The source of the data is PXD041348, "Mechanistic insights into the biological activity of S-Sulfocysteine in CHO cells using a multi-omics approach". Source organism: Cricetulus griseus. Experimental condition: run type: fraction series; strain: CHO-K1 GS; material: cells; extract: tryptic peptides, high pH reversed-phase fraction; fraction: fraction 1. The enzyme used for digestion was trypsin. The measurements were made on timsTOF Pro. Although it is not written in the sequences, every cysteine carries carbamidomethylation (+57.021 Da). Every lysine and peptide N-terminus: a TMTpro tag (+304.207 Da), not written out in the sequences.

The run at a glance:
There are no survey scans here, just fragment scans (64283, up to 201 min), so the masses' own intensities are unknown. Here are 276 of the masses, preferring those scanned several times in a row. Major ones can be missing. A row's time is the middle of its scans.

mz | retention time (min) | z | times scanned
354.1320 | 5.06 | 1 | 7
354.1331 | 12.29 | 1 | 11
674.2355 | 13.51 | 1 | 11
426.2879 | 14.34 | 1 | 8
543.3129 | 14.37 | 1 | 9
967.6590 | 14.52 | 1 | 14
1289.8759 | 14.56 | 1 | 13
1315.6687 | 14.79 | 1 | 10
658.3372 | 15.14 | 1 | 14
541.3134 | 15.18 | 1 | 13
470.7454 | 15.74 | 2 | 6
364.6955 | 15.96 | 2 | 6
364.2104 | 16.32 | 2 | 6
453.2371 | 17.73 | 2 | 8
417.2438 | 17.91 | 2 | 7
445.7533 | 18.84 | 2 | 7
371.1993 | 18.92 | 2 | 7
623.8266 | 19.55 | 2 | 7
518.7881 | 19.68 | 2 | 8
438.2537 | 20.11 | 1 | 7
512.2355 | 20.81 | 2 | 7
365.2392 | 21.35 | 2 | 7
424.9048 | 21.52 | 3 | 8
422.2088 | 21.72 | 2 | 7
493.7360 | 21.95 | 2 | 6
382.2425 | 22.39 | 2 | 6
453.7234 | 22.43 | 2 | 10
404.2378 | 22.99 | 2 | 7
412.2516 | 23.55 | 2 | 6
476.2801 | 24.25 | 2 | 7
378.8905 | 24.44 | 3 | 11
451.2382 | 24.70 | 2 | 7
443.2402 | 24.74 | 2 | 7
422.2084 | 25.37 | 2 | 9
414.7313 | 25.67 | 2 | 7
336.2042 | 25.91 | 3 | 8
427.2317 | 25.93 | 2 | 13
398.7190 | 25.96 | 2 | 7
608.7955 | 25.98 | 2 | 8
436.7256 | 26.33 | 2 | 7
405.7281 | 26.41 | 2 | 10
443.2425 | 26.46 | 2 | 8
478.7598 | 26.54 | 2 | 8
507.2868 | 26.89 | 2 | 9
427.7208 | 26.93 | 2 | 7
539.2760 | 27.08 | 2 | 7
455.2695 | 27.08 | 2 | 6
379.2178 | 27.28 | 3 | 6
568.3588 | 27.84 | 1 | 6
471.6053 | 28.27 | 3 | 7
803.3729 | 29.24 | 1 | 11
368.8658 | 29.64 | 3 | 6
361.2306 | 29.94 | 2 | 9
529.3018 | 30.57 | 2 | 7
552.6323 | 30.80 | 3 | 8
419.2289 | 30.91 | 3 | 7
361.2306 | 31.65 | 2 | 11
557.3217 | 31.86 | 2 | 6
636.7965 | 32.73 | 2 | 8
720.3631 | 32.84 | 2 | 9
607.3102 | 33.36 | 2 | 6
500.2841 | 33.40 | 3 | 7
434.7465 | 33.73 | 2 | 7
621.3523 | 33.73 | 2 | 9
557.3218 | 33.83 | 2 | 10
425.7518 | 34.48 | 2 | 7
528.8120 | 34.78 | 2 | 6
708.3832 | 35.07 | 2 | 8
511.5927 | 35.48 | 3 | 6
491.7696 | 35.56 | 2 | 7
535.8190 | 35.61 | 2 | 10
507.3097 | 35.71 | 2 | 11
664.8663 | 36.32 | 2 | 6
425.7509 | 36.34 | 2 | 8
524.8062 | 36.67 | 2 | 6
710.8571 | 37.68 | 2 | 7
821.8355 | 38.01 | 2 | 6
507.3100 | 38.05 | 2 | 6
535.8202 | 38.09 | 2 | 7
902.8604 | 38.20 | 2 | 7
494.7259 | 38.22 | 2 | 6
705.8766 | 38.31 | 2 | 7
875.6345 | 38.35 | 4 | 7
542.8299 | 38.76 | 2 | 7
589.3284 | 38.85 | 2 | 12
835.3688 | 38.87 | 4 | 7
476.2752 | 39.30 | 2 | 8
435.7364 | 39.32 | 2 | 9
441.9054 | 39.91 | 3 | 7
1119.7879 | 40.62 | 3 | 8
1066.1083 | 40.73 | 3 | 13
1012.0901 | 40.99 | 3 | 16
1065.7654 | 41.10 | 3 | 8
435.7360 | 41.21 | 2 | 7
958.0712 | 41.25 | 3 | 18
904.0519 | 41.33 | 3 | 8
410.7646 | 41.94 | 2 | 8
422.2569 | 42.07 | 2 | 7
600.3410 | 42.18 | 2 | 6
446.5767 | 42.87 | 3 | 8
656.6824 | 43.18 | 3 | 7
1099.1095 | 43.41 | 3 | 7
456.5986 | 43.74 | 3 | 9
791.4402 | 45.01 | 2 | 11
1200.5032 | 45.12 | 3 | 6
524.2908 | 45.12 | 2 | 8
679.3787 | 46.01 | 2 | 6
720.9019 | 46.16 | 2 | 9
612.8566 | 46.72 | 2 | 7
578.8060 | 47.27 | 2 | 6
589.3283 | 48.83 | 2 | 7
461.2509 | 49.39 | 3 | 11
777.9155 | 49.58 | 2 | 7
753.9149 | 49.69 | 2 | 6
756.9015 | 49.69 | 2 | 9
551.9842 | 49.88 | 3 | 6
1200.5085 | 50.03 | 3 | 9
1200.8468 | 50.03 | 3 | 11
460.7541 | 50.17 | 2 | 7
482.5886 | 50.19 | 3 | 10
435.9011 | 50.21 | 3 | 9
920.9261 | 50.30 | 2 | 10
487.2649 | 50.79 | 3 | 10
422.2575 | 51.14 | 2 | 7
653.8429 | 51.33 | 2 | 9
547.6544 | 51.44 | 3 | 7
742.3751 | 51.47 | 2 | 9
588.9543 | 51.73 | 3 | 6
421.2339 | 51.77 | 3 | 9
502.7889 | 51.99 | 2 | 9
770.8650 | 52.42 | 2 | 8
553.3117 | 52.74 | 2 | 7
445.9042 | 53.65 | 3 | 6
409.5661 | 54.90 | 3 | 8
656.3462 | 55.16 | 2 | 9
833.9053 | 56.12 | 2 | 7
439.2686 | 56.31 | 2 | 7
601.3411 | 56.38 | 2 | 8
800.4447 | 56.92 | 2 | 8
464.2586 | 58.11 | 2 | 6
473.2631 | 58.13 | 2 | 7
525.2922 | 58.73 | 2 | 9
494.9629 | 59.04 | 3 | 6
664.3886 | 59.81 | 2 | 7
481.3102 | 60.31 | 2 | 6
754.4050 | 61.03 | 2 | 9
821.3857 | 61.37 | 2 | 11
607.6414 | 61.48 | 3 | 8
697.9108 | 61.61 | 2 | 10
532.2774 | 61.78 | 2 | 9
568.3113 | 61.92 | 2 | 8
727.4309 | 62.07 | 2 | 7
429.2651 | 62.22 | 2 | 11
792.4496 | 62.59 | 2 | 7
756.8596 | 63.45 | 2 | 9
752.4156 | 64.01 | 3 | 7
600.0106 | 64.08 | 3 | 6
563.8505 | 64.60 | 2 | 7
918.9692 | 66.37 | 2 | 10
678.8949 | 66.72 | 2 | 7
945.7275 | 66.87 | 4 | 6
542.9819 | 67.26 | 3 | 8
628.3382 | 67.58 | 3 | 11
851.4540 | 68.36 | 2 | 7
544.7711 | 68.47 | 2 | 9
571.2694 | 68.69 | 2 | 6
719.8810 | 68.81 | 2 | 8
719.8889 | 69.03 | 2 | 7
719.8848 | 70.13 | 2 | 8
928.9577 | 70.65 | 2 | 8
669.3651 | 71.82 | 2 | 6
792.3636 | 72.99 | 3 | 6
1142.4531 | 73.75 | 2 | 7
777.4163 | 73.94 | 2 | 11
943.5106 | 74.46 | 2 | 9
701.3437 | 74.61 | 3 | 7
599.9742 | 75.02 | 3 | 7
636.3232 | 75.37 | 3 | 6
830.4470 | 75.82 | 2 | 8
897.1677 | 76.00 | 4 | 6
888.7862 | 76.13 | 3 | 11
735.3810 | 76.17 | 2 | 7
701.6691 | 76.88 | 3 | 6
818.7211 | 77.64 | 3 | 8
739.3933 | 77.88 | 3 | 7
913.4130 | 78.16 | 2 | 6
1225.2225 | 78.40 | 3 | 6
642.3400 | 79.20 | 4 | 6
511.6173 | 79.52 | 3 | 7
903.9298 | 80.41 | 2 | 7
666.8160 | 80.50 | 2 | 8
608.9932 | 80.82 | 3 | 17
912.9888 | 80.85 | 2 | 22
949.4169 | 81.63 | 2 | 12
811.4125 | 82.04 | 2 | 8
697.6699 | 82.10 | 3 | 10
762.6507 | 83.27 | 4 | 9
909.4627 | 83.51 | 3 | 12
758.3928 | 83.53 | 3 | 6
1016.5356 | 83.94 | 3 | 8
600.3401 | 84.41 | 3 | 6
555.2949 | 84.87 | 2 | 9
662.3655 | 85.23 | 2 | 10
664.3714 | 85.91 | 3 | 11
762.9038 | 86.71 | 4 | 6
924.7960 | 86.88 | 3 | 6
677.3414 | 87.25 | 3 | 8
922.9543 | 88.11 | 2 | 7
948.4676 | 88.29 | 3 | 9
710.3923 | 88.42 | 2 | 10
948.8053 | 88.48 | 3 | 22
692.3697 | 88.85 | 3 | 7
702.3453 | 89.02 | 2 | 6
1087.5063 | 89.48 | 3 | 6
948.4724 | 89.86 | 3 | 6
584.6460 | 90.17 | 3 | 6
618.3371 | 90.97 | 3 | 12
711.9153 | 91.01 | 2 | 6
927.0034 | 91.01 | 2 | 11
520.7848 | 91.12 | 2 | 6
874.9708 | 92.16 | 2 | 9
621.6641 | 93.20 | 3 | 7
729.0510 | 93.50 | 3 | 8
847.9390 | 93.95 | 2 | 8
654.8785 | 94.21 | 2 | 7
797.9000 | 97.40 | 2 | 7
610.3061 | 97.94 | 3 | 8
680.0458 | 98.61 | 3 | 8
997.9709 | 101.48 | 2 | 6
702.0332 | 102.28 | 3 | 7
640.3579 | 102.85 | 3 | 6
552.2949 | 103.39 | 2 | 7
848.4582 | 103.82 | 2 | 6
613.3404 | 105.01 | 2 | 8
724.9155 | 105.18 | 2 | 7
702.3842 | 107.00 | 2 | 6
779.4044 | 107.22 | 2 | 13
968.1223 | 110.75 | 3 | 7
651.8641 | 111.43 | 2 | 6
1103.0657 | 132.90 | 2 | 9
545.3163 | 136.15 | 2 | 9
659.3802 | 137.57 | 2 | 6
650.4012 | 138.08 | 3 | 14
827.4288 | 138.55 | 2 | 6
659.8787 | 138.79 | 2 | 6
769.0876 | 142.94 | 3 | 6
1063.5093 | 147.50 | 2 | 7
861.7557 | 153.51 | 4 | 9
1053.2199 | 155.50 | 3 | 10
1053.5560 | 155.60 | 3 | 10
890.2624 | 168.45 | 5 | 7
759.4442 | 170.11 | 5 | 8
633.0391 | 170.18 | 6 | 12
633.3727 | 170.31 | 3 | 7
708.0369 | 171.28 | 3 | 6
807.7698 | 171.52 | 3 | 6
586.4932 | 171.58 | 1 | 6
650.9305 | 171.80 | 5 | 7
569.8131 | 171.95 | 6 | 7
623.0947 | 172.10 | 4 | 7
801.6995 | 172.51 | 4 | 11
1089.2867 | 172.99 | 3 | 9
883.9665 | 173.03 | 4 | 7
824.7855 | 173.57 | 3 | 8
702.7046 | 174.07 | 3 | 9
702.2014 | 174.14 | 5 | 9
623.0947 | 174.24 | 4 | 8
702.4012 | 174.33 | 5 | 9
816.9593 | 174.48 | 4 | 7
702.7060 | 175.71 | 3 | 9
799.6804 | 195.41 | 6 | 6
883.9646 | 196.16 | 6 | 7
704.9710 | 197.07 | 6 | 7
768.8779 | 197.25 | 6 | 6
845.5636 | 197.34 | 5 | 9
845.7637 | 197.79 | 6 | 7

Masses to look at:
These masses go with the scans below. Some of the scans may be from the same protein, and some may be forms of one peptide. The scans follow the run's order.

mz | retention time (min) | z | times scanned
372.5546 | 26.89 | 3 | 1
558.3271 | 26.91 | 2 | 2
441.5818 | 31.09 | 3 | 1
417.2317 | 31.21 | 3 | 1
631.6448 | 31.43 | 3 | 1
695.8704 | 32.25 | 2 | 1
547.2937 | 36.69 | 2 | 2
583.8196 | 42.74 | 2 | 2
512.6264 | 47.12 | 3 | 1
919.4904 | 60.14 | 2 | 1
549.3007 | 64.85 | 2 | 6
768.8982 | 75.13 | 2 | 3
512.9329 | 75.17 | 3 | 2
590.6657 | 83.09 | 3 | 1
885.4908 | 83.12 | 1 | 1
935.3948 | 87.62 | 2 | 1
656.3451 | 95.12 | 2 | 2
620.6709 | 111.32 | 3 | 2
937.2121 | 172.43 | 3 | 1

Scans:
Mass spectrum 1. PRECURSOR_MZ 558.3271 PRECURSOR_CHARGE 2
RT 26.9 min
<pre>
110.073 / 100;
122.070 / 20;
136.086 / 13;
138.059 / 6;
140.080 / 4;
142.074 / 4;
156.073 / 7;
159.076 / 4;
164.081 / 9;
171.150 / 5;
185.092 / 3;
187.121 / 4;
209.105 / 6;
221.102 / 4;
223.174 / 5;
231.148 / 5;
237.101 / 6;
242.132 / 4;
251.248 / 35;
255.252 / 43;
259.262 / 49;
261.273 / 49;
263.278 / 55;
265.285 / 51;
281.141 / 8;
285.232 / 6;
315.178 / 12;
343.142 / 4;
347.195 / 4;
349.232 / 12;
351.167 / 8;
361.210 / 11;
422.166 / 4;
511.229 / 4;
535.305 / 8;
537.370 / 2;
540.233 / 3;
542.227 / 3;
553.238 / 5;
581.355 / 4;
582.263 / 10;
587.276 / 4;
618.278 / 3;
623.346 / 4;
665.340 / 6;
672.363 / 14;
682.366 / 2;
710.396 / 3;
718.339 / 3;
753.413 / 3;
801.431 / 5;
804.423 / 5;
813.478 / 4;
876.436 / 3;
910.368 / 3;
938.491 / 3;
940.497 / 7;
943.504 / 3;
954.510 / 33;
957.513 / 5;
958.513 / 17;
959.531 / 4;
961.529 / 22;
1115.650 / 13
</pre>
Best hit: no peptide assigned

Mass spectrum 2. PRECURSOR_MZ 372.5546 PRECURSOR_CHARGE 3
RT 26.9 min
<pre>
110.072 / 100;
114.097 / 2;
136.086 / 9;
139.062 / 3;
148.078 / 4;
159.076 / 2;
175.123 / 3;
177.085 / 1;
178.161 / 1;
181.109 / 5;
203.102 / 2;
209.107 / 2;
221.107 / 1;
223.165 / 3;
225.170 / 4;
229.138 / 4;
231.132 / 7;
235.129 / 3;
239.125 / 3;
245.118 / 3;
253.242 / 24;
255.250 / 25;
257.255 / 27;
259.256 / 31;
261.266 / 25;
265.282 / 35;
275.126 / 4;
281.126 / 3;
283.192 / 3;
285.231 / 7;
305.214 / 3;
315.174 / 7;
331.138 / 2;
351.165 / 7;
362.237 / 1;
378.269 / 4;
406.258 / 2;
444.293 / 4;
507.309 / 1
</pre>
Best hit: not identified

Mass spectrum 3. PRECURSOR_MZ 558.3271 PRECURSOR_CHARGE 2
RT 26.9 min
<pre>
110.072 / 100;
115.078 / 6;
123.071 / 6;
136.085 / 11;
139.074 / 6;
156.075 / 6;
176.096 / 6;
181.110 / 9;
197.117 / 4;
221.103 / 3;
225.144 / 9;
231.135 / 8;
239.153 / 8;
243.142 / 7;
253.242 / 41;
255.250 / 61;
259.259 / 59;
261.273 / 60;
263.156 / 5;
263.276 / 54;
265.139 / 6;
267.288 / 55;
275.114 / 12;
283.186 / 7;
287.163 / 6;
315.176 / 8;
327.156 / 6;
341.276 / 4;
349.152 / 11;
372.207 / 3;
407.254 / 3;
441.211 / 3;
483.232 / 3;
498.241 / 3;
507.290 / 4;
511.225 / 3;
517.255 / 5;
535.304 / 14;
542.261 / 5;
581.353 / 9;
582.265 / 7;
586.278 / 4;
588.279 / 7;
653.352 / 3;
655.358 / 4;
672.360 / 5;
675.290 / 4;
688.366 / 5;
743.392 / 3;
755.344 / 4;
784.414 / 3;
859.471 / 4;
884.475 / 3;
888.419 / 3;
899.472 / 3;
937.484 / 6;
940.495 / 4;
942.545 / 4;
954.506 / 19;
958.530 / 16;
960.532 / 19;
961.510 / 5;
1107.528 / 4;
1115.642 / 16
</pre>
Best hit: unknown

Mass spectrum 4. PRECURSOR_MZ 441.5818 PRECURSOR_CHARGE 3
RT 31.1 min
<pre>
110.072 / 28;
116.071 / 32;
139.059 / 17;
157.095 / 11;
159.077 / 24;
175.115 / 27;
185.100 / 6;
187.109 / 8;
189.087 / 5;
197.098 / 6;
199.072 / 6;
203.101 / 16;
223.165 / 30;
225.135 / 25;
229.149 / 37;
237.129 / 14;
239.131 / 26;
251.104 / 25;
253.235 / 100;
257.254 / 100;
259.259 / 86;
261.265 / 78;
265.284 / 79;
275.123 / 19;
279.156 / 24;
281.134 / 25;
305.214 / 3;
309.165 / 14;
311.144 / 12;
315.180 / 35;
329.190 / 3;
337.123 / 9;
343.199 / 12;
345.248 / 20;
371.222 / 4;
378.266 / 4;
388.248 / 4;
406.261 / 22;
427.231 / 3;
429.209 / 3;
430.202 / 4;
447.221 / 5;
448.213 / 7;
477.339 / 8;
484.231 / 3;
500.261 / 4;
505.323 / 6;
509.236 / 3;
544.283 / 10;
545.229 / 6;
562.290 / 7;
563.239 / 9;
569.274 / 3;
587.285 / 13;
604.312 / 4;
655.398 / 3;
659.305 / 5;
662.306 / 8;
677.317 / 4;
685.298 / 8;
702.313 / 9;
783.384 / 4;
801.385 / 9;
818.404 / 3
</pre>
Best hit: TVVDSEGRR, 90%
Explained peaks:
175.115: y1
305.214: whole tag
371.222: y3-17
378.266: a1
388.248: y3
406.261: b1
477.339: a2
500.261: y4-17
505.323: b2
587.285: y5-17
604.312: y5
702.313: y6-17
801.385: y7-17
818.404: y7

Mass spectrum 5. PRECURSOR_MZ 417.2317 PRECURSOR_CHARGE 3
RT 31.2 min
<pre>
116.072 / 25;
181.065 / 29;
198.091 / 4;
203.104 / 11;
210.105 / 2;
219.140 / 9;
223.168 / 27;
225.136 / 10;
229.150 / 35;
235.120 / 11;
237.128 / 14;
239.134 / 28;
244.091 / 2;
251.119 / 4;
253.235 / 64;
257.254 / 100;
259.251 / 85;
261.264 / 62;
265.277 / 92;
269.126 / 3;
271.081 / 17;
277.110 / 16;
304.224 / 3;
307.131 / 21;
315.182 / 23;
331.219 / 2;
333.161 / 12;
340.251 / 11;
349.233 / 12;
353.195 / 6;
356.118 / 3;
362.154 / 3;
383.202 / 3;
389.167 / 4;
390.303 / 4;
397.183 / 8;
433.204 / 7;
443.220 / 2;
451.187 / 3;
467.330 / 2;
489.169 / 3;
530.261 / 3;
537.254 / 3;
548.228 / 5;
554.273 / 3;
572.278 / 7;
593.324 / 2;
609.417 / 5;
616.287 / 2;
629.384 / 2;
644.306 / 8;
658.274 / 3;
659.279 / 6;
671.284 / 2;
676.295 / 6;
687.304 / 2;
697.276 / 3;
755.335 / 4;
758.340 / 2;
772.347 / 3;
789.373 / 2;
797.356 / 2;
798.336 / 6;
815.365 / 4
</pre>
Best hit: not identified

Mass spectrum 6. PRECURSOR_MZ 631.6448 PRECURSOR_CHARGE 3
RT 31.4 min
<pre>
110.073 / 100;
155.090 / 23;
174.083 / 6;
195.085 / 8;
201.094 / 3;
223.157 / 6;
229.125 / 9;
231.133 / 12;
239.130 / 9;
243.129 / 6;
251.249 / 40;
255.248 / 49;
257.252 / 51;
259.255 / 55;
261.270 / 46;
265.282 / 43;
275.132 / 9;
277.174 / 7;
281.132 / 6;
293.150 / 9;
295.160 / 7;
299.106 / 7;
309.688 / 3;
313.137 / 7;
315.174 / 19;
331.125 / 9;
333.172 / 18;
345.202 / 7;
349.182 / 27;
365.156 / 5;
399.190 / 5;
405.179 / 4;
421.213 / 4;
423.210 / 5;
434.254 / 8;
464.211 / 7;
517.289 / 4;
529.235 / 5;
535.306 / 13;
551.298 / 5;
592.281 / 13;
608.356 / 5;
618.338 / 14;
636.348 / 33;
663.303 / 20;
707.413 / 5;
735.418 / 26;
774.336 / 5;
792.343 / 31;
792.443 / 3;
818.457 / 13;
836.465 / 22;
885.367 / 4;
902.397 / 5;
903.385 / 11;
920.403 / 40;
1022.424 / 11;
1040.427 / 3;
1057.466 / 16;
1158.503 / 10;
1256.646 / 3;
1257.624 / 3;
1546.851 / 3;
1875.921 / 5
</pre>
Best hit: ETTVTHQEAQDSSR, 99%
Explained peaks:
110.073: Imm-H
331.125: QDS internal
349.182: y3
434.254: b1
464.211: y4
517.289: b2-18
529.235: y9^2
535.306: b2
551.298: b7^2
608.356: a3
618.338: b3-18
636.348: b3
663.303: y6
735.418: b4
774.336: y7-18
792.343: y7
818.457: b5-18
836.465: b5
902.397: y8-18
903.385: y8-17
920.403: y8
1040.427: y9-17
1057.466: y9
1158.503: y10

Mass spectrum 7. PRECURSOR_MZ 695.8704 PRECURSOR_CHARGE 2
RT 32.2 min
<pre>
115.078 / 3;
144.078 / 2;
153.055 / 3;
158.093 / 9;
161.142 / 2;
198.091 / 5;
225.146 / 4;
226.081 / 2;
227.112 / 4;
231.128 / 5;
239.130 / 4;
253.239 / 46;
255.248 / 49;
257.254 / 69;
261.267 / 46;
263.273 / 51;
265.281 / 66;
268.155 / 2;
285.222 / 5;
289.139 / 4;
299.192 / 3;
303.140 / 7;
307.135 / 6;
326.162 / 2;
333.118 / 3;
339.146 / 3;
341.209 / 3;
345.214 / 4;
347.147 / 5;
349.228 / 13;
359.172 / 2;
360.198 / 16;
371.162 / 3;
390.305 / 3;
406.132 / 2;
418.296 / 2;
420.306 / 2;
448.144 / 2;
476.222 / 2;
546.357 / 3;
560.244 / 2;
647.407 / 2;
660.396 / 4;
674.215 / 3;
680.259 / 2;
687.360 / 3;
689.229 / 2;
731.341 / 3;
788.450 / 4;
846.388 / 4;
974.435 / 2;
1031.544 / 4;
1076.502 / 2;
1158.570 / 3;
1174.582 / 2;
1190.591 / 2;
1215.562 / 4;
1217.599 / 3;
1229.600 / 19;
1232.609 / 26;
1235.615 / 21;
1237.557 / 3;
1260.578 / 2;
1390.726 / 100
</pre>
Best hit: LQNQQN[Deamidated]GQR, 40%
Explained peaks:
158.093: y1-17
360.198: y3
390.305: a1
418.296: b1
546.357: b2
660.396: b3
687.360: precursor-17^2
731.341: y6
788.450: b4
1031.544: b6
1390.726: precursor

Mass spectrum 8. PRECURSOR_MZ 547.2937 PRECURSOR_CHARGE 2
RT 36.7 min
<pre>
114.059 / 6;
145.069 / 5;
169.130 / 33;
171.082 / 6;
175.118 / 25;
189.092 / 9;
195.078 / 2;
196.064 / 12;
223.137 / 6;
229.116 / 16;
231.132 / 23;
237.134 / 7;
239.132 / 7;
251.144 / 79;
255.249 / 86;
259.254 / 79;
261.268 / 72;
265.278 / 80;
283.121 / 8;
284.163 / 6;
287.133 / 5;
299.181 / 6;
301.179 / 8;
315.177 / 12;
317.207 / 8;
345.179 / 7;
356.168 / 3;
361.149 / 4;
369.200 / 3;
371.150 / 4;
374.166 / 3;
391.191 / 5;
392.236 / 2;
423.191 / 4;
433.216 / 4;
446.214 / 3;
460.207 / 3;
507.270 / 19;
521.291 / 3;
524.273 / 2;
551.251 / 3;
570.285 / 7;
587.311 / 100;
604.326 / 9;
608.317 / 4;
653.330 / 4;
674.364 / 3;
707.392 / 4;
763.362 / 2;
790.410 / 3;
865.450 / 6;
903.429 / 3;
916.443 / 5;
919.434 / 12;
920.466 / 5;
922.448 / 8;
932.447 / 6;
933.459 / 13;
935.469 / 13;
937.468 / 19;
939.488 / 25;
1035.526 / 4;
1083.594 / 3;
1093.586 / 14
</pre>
Best hit: no confident match

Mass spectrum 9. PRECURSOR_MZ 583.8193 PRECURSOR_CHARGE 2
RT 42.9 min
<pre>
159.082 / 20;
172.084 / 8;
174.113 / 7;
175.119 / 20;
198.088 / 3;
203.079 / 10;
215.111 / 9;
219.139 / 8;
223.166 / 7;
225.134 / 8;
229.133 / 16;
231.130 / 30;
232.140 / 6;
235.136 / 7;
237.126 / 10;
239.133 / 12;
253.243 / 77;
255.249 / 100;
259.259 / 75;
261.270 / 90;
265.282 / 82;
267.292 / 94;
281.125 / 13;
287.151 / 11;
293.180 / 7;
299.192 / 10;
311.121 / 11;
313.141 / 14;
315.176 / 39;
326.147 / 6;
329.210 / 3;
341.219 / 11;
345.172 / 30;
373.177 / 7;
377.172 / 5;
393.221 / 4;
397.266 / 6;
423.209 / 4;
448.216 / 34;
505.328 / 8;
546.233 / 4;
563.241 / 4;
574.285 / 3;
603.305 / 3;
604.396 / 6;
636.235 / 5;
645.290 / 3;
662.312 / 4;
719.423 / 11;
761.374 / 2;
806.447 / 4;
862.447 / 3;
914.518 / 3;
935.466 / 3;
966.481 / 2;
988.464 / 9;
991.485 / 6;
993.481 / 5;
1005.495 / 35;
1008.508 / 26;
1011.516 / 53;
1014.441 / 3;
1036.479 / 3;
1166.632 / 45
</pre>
Against scan 4, the neutral mass is about 156.10 Da lighter. The peaks in common include that scan's b2 and y1. Moved by the same mass: that scan's y5 to 448.216 (y4 here), y7 to 662.312 (y6 here).
Best hit: TVVDSEGR, 90%
Explained peaks:
175.119: y1
215.111: y2-17
232.140: y2
448.216: y4
505.328: b2
563.241: y5
604.396: b3
645.290: y6-17
662.312: y6
719.423: b4
761.374: y7
806.447: b5
1166.632: precursor

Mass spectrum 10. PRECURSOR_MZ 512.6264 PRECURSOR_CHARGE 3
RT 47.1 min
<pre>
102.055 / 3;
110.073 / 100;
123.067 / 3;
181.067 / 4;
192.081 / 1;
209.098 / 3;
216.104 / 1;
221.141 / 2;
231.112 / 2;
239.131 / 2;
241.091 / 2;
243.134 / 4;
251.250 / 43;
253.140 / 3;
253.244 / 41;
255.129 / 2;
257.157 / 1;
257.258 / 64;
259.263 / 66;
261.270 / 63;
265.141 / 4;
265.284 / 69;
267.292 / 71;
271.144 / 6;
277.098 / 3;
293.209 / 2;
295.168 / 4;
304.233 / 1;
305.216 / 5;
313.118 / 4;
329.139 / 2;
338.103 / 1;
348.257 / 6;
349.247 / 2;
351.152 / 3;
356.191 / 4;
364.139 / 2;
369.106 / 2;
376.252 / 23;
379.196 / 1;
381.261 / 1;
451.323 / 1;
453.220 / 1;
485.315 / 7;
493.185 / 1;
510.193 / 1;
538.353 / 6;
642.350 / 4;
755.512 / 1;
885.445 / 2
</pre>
Best hit: AHENEISK, 99%
Explained peaks:
102.055: Imm-E
110.073: Imm-H
257.157: b2^2
305.216: whole tag
348.257: a1
376.252: b1
451.323: y1
485.315: a2
510.193: HENE internal
538.353: y2
642.350: b3
885.445: b5

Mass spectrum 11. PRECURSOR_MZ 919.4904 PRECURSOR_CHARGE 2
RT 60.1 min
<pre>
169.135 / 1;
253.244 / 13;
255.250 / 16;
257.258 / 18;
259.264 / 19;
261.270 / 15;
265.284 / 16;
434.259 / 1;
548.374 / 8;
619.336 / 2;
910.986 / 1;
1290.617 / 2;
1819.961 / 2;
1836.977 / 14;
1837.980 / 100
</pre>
Best hit: EGQPVSESGDPK, 90%
Explained peaks:
434.259: b1
548.374: y2
619.336: b3
910.986: precursor-17^2
1290.617: b10
1837.980: precursor

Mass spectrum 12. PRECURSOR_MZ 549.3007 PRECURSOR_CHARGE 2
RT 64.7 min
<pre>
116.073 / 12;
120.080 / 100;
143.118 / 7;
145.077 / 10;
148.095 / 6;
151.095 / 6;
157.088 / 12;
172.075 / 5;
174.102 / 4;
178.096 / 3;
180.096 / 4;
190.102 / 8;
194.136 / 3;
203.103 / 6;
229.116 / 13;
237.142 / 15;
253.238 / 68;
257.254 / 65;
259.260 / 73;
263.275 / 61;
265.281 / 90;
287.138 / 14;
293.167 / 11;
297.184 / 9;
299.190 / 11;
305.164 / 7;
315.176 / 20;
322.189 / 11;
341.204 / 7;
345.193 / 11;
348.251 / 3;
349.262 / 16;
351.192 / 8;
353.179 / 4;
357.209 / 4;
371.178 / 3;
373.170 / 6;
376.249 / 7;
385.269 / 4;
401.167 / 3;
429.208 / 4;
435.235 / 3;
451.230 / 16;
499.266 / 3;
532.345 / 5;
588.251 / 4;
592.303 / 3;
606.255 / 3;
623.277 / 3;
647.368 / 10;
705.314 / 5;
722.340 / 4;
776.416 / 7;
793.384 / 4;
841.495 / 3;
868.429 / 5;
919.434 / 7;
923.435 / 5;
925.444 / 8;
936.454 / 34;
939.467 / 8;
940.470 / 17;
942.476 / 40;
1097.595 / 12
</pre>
Best hit: AVGDEFR, 98%
Explained peaks:
120.080: Imm-F
305.164: y2-17
322.189: y2
348.251: a1
376.249: b1
451.230: y3
532.345: b3
606.255: y5-17
623.277: y5
647.368: b4
705.314: y6-17
722.340: y6
776.416: b5
1097.595: precursor

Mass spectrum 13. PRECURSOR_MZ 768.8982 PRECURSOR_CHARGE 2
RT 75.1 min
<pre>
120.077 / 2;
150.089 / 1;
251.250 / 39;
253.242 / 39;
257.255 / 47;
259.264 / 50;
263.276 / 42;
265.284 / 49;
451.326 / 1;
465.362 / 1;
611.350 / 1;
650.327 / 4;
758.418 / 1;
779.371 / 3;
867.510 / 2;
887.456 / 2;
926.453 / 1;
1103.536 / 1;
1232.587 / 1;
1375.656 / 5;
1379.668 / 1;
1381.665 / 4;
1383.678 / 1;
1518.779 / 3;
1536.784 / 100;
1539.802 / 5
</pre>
Best hit: ETDEFCK, 90%
Explained peaks:
451.326: y1
611.350: y2
650.327: b3
758.418: y3
779.371: b4
887.456: y4
926.453: b5
1103.536: y6
1536.784: precursor

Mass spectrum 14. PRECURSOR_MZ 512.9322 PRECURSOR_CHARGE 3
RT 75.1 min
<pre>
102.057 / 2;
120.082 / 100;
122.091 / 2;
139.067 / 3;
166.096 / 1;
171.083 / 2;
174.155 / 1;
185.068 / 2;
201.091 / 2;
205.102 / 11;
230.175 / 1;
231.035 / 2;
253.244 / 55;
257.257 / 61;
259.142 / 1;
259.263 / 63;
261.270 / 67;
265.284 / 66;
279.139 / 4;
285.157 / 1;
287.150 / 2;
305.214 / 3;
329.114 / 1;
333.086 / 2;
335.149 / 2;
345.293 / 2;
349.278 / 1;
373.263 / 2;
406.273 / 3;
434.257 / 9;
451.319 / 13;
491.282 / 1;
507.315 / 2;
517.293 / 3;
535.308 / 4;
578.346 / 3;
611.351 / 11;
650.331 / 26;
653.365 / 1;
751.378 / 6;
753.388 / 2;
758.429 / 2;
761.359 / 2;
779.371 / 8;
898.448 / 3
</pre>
Same neutral mass as scan 13, in a different charge state and at about the same time. The peaks in common include scan 13's b3, b4, y1, y2 and y3.
Best hit: ETDEFCK, 99%
Explained peaks:
120.082: Imm-F
305.214: whole tag
434.257: b1
451.319: y1
507.315: a2
517.293: b2-18
535.308: b2
611.351: y2
650.331: b3
751.378: a4
758.429: y3
761.359: b4-18
779.371: b4

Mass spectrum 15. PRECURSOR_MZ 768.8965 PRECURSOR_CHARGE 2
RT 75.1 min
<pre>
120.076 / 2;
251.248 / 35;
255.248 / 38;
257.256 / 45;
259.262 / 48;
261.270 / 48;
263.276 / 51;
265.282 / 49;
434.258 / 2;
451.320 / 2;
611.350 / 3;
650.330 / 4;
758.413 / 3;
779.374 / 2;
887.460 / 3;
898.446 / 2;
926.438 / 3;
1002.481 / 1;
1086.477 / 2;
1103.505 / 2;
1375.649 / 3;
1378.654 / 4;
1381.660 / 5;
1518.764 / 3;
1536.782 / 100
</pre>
The same precursor as scan 13 and at about the same time. Shared peaks include that scan's b3, b4, b5, y1, y2, y3 and y4.
Best hit: ETDEFCK, 90%
Explained peaks:
434.258: b1
451.320: y1
611.350: y2
650.330: b3
758.413: y3
779.374: b4
887.460: y4
898.446: a5
926.438: b5
1002.481: y5
1086.477: b6
1536.782: precursor

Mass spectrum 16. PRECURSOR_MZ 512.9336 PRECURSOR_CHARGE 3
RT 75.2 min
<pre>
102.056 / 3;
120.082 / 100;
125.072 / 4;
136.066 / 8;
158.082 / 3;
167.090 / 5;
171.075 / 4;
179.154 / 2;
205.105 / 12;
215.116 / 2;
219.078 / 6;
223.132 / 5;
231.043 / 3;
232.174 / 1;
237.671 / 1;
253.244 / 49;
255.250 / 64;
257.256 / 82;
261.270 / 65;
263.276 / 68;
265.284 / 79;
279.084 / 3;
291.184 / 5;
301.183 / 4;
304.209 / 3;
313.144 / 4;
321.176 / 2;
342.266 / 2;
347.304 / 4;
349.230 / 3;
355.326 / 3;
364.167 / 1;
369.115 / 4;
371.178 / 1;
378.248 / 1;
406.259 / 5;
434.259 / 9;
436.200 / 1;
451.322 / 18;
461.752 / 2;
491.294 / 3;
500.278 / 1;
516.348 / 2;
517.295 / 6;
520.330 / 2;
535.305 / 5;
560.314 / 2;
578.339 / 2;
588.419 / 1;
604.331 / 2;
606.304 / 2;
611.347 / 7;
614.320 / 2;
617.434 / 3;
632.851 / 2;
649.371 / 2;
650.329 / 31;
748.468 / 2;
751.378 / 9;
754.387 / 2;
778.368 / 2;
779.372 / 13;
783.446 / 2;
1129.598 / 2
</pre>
The same neutral mass as scan 15, in a different charge state and at about the same time. The peaks in common include scan 15's b1, b3, b4, y1 and y2.
Best hit: ETDEFCK, 99%
Explained peaks:
102.056: Imm-E
120.082: Imm-F
406.259: a1
434.259: b1
451.322: y1
517.295: b2-18
535.305: b2
611.347: y2
650.329: b3
751.378: a4
779.372: b4

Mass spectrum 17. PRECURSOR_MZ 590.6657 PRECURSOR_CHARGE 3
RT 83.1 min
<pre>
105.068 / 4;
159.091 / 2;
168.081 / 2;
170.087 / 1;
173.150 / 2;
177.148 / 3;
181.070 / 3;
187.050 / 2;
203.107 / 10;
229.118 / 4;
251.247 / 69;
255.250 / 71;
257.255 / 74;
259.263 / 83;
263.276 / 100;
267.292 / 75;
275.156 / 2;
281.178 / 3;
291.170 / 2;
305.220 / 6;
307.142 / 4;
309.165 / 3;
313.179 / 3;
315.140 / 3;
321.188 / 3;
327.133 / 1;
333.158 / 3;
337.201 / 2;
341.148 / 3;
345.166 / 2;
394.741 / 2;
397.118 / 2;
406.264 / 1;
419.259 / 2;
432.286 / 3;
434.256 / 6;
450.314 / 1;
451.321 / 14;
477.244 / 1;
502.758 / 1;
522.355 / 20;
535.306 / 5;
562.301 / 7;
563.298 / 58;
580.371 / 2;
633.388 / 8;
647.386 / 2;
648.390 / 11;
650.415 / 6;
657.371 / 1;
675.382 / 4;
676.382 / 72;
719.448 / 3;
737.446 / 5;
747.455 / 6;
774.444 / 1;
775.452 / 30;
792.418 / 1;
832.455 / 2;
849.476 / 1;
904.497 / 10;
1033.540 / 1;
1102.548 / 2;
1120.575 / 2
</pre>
Best hit: EELVEESQAK, 99%
Explained peaks:
406.264: a1
434.256: b1
451.321: y1
522.355: y2
535.306: a2
563.298: b2
633.388: y3-17
648.390: a3
650.415: y3
676.382: b3
737.446: y4
747.455: a4
775.452: b4
904.497: b5
1033.540: b6
1102.548: b7-18
1120.575: b7

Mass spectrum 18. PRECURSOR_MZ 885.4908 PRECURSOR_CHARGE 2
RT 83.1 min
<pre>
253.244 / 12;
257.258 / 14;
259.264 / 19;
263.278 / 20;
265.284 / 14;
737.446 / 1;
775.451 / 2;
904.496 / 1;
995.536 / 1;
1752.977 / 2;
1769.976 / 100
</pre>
The same neutral mass as scan 17, at another charge and at about the same time. The peaks in common include that scan's b4, b5 and y4.
Best hit: EELVEESQAK, 90%
Explained peaks:
737.446: y4
775.451: b4
904.496: b5
995.536: y6
1769.976: precursor

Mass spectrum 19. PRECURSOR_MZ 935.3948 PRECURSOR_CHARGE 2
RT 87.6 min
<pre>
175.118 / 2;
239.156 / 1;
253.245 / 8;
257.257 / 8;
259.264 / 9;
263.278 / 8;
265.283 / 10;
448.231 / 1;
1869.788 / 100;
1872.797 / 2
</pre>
Best hit: DQYCFECDCIR, 60%
Explained peaks:
175.118: y1
448.231: y3
1869.788: precursor

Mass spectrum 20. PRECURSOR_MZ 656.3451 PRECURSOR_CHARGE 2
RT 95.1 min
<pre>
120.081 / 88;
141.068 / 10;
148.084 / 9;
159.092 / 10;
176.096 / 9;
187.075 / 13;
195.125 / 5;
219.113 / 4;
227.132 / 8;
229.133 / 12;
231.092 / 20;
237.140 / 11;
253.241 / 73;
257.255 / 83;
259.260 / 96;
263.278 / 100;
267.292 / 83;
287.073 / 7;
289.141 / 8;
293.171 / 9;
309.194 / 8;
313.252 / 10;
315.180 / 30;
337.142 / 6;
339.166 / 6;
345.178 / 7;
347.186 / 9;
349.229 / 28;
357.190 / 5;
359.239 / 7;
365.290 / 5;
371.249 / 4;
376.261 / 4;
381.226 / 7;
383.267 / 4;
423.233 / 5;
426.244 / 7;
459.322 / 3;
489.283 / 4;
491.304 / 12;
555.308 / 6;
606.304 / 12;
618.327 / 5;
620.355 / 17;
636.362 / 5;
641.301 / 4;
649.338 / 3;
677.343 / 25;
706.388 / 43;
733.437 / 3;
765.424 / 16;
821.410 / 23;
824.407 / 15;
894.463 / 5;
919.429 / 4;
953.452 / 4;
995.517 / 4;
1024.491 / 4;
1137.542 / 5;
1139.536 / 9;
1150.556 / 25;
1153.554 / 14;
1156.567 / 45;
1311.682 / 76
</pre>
Best hit: ADDAFEALR, 99%
Explained peaks:
120.081: Imm-F
359.239: y3
606.304: b3
618.327: y5-17
677.343: b4
706.388: y6
821.410: y7
824.407: b5
953.452: b6
1024.491: b7
1311.682: precursor

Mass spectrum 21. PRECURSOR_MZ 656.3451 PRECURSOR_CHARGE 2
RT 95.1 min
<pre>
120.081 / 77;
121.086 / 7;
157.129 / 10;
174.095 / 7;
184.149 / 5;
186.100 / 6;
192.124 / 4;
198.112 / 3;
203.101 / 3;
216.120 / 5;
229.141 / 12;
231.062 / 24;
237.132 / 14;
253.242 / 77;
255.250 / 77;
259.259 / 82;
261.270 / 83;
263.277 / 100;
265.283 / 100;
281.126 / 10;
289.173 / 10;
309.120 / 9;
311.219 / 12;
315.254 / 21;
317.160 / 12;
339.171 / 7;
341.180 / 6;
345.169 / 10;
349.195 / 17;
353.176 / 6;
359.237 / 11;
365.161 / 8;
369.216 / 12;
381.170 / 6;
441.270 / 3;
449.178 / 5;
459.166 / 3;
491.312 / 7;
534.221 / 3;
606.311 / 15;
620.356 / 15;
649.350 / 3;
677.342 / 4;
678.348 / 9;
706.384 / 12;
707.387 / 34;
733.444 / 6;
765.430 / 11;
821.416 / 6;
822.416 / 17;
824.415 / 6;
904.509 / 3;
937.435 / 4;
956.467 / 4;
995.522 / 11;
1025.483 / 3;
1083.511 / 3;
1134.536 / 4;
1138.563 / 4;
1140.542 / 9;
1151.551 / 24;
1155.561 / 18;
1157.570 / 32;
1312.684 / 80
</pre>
Same precursor as scan 20 and at about the same time. Shared peaks include that scan's b3, b4, b5, y3, y6 and y7.
Best hit: ADDAFEALR, 90%
Explained peaks:
120.081: Imm-F
121.086: Imm-F M+1
359.237: y3
606.311: b3
649.350: a4
677.342: b4
706.384: y6
821.416: y7
824.415: b5

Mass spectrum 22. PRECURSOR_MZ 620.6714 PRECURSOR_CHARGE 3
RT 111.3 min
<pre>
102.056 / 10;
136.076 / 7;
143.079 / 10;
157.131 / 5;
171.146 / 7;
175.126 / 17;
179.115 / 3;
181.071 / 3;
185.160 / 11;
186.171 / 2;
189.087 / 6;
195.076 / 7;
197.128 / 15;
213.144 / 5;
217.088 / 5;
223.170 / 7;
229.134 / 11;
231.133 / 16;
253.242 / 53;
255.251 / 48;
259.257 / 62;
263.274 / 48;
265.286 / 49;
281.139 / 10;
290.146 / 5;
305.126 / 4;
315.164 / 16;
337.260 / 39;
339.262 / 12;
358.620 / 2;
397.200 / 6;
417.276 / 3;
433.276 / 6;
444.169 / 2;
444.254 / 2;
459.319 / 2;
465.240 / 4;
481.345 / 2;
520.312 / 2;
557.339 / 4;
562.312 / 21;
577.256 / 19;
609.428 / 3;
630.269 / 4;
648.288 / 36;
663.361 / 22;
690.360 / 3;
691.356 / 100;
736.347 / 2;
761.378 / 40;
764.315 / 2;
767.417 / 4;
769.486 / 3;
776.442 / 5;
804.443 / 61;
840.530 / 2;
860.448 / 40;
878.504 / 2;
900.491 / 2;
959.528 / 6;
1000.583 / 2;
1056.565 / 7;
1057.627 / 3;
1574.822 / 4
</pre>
Best hit: QEEIPVVIAASEDR, 99%
Explained peaks:
102.056: Imm-E
290.146: y2
433.276: b1
562.312: b2
577.256: y5
648.288: y6
663.361: a3
691.356: b3
761.378: y7
776.442: a4
804.443: b4
860.448: y8
959.528: y9
1056.565: y10

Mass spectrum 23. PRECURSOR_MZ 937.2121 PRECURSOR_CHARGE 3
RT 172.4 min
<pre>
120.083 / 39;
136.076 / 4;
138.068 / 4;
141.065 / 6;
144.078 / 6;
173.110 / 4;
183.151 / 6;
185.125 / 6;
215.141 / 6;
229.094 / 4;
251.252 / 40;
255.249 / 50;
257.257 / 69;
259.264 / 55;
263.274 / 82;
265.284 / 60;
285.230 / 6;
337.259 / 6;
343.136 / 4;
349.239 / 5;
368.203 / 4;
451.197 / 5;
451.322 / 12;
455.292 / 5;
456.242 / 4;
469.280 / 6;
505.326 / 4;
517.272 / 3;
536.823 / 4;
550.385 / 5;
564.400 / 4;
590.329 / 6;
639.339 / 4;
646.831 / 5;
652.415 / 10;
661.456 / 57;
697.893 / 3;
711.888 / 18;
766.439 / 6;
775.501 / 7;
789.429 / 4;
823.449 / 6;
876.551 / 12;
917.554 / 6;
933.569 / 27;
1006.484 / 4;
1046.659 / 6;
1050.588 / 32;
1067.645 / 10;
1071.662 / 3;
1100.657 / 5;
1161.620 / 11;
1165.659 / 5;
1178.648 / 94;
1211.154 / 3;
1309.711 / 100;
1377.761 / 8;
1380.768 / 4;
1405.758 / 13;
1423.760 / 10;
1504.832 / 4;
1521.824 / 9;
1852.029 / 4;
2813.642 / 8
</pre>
Best hit: TVFNGLNQMIVIELGTNPLK, 99%
Explained peaks:
120.083: Imm-F
451.322: y1
505.326: b2
564.400: y2
661.456: y3
766.439: b4
775.501: y4
823.449: b5
876.551: y5
933.569: y6
1046.659: y7
1050.588: b7
1161.620: b8-17
1178.648: b8
1309.711: b9
1405.758: b10-17
1504.832: b11-17
1521.824: b11

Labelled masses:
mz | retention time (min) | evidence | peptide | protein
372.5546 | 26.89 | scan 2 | not assigned | -
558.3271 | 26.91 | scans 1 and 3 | not assigned | -
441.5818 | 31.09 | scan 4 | TVVDSEGRR | Hax1
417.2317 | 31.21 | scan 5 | not assigned | -
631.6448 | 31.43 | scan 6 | ETTVTHQEAQDSSR | Hax1
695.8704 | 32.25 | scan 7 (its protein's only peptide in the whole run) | LQNQQN[Deamidated]GQR (only a guess) | Slc25a22, if the peptide is right (rests on one peptide)
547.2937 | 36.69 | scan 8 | not assigned | -
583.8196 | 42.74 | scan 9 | TVVDSEGR | Hax1
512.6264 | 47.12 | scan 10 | AHENEISK | Decorin (A0A061IKY1)
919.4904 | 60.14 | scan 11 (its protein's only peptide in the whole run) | EGQPVSESGDPK | Sipa1 (rests on one peptide)
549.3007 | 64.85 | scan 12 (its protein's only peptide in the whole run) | AVGDEFR | Pofut2 (rests on one peptide)
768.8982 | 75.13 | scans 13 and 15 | ETDEFCK | Sord
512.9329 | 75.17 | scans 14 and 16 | ETDEFCK | Sord
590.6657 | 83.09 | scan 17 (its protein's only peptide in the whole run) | EELVEESQAK | Pudp (rests on one peptide)
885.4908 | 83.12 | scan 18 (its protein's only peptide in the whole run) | EELVEESQAK | Pudp (rests on one peptide)
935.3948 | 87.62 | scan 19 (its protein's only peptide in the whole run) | DQYCFECDCIR (uncertain) | Smyd3, if the peptide is right (rests on one peptide)
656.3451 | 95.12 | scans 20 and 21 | ADDAFEALR | Elob
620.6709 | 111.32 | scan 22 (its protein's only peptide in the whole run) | QEEIPVVIAASEDR | Glt8d1 (rests on one peptide)
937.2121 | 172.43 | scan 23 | TVFNGLNQMIVIELGTNPLK | Decorin (A0A061IKY1)

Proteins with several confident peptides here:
- Scans 4, 6 and 9: 3 peptides of HCLS1-associated protein X-1 (Hax1, A0A3L7IGC1). These scans cover residues 226-248 of its 277 residues.
- Scans 10 and 23: 2 peptides of Decorin (H671_1g2241, A0A061IKY1). These scans cover residues 200-207 and 211-230 of its 772 residues.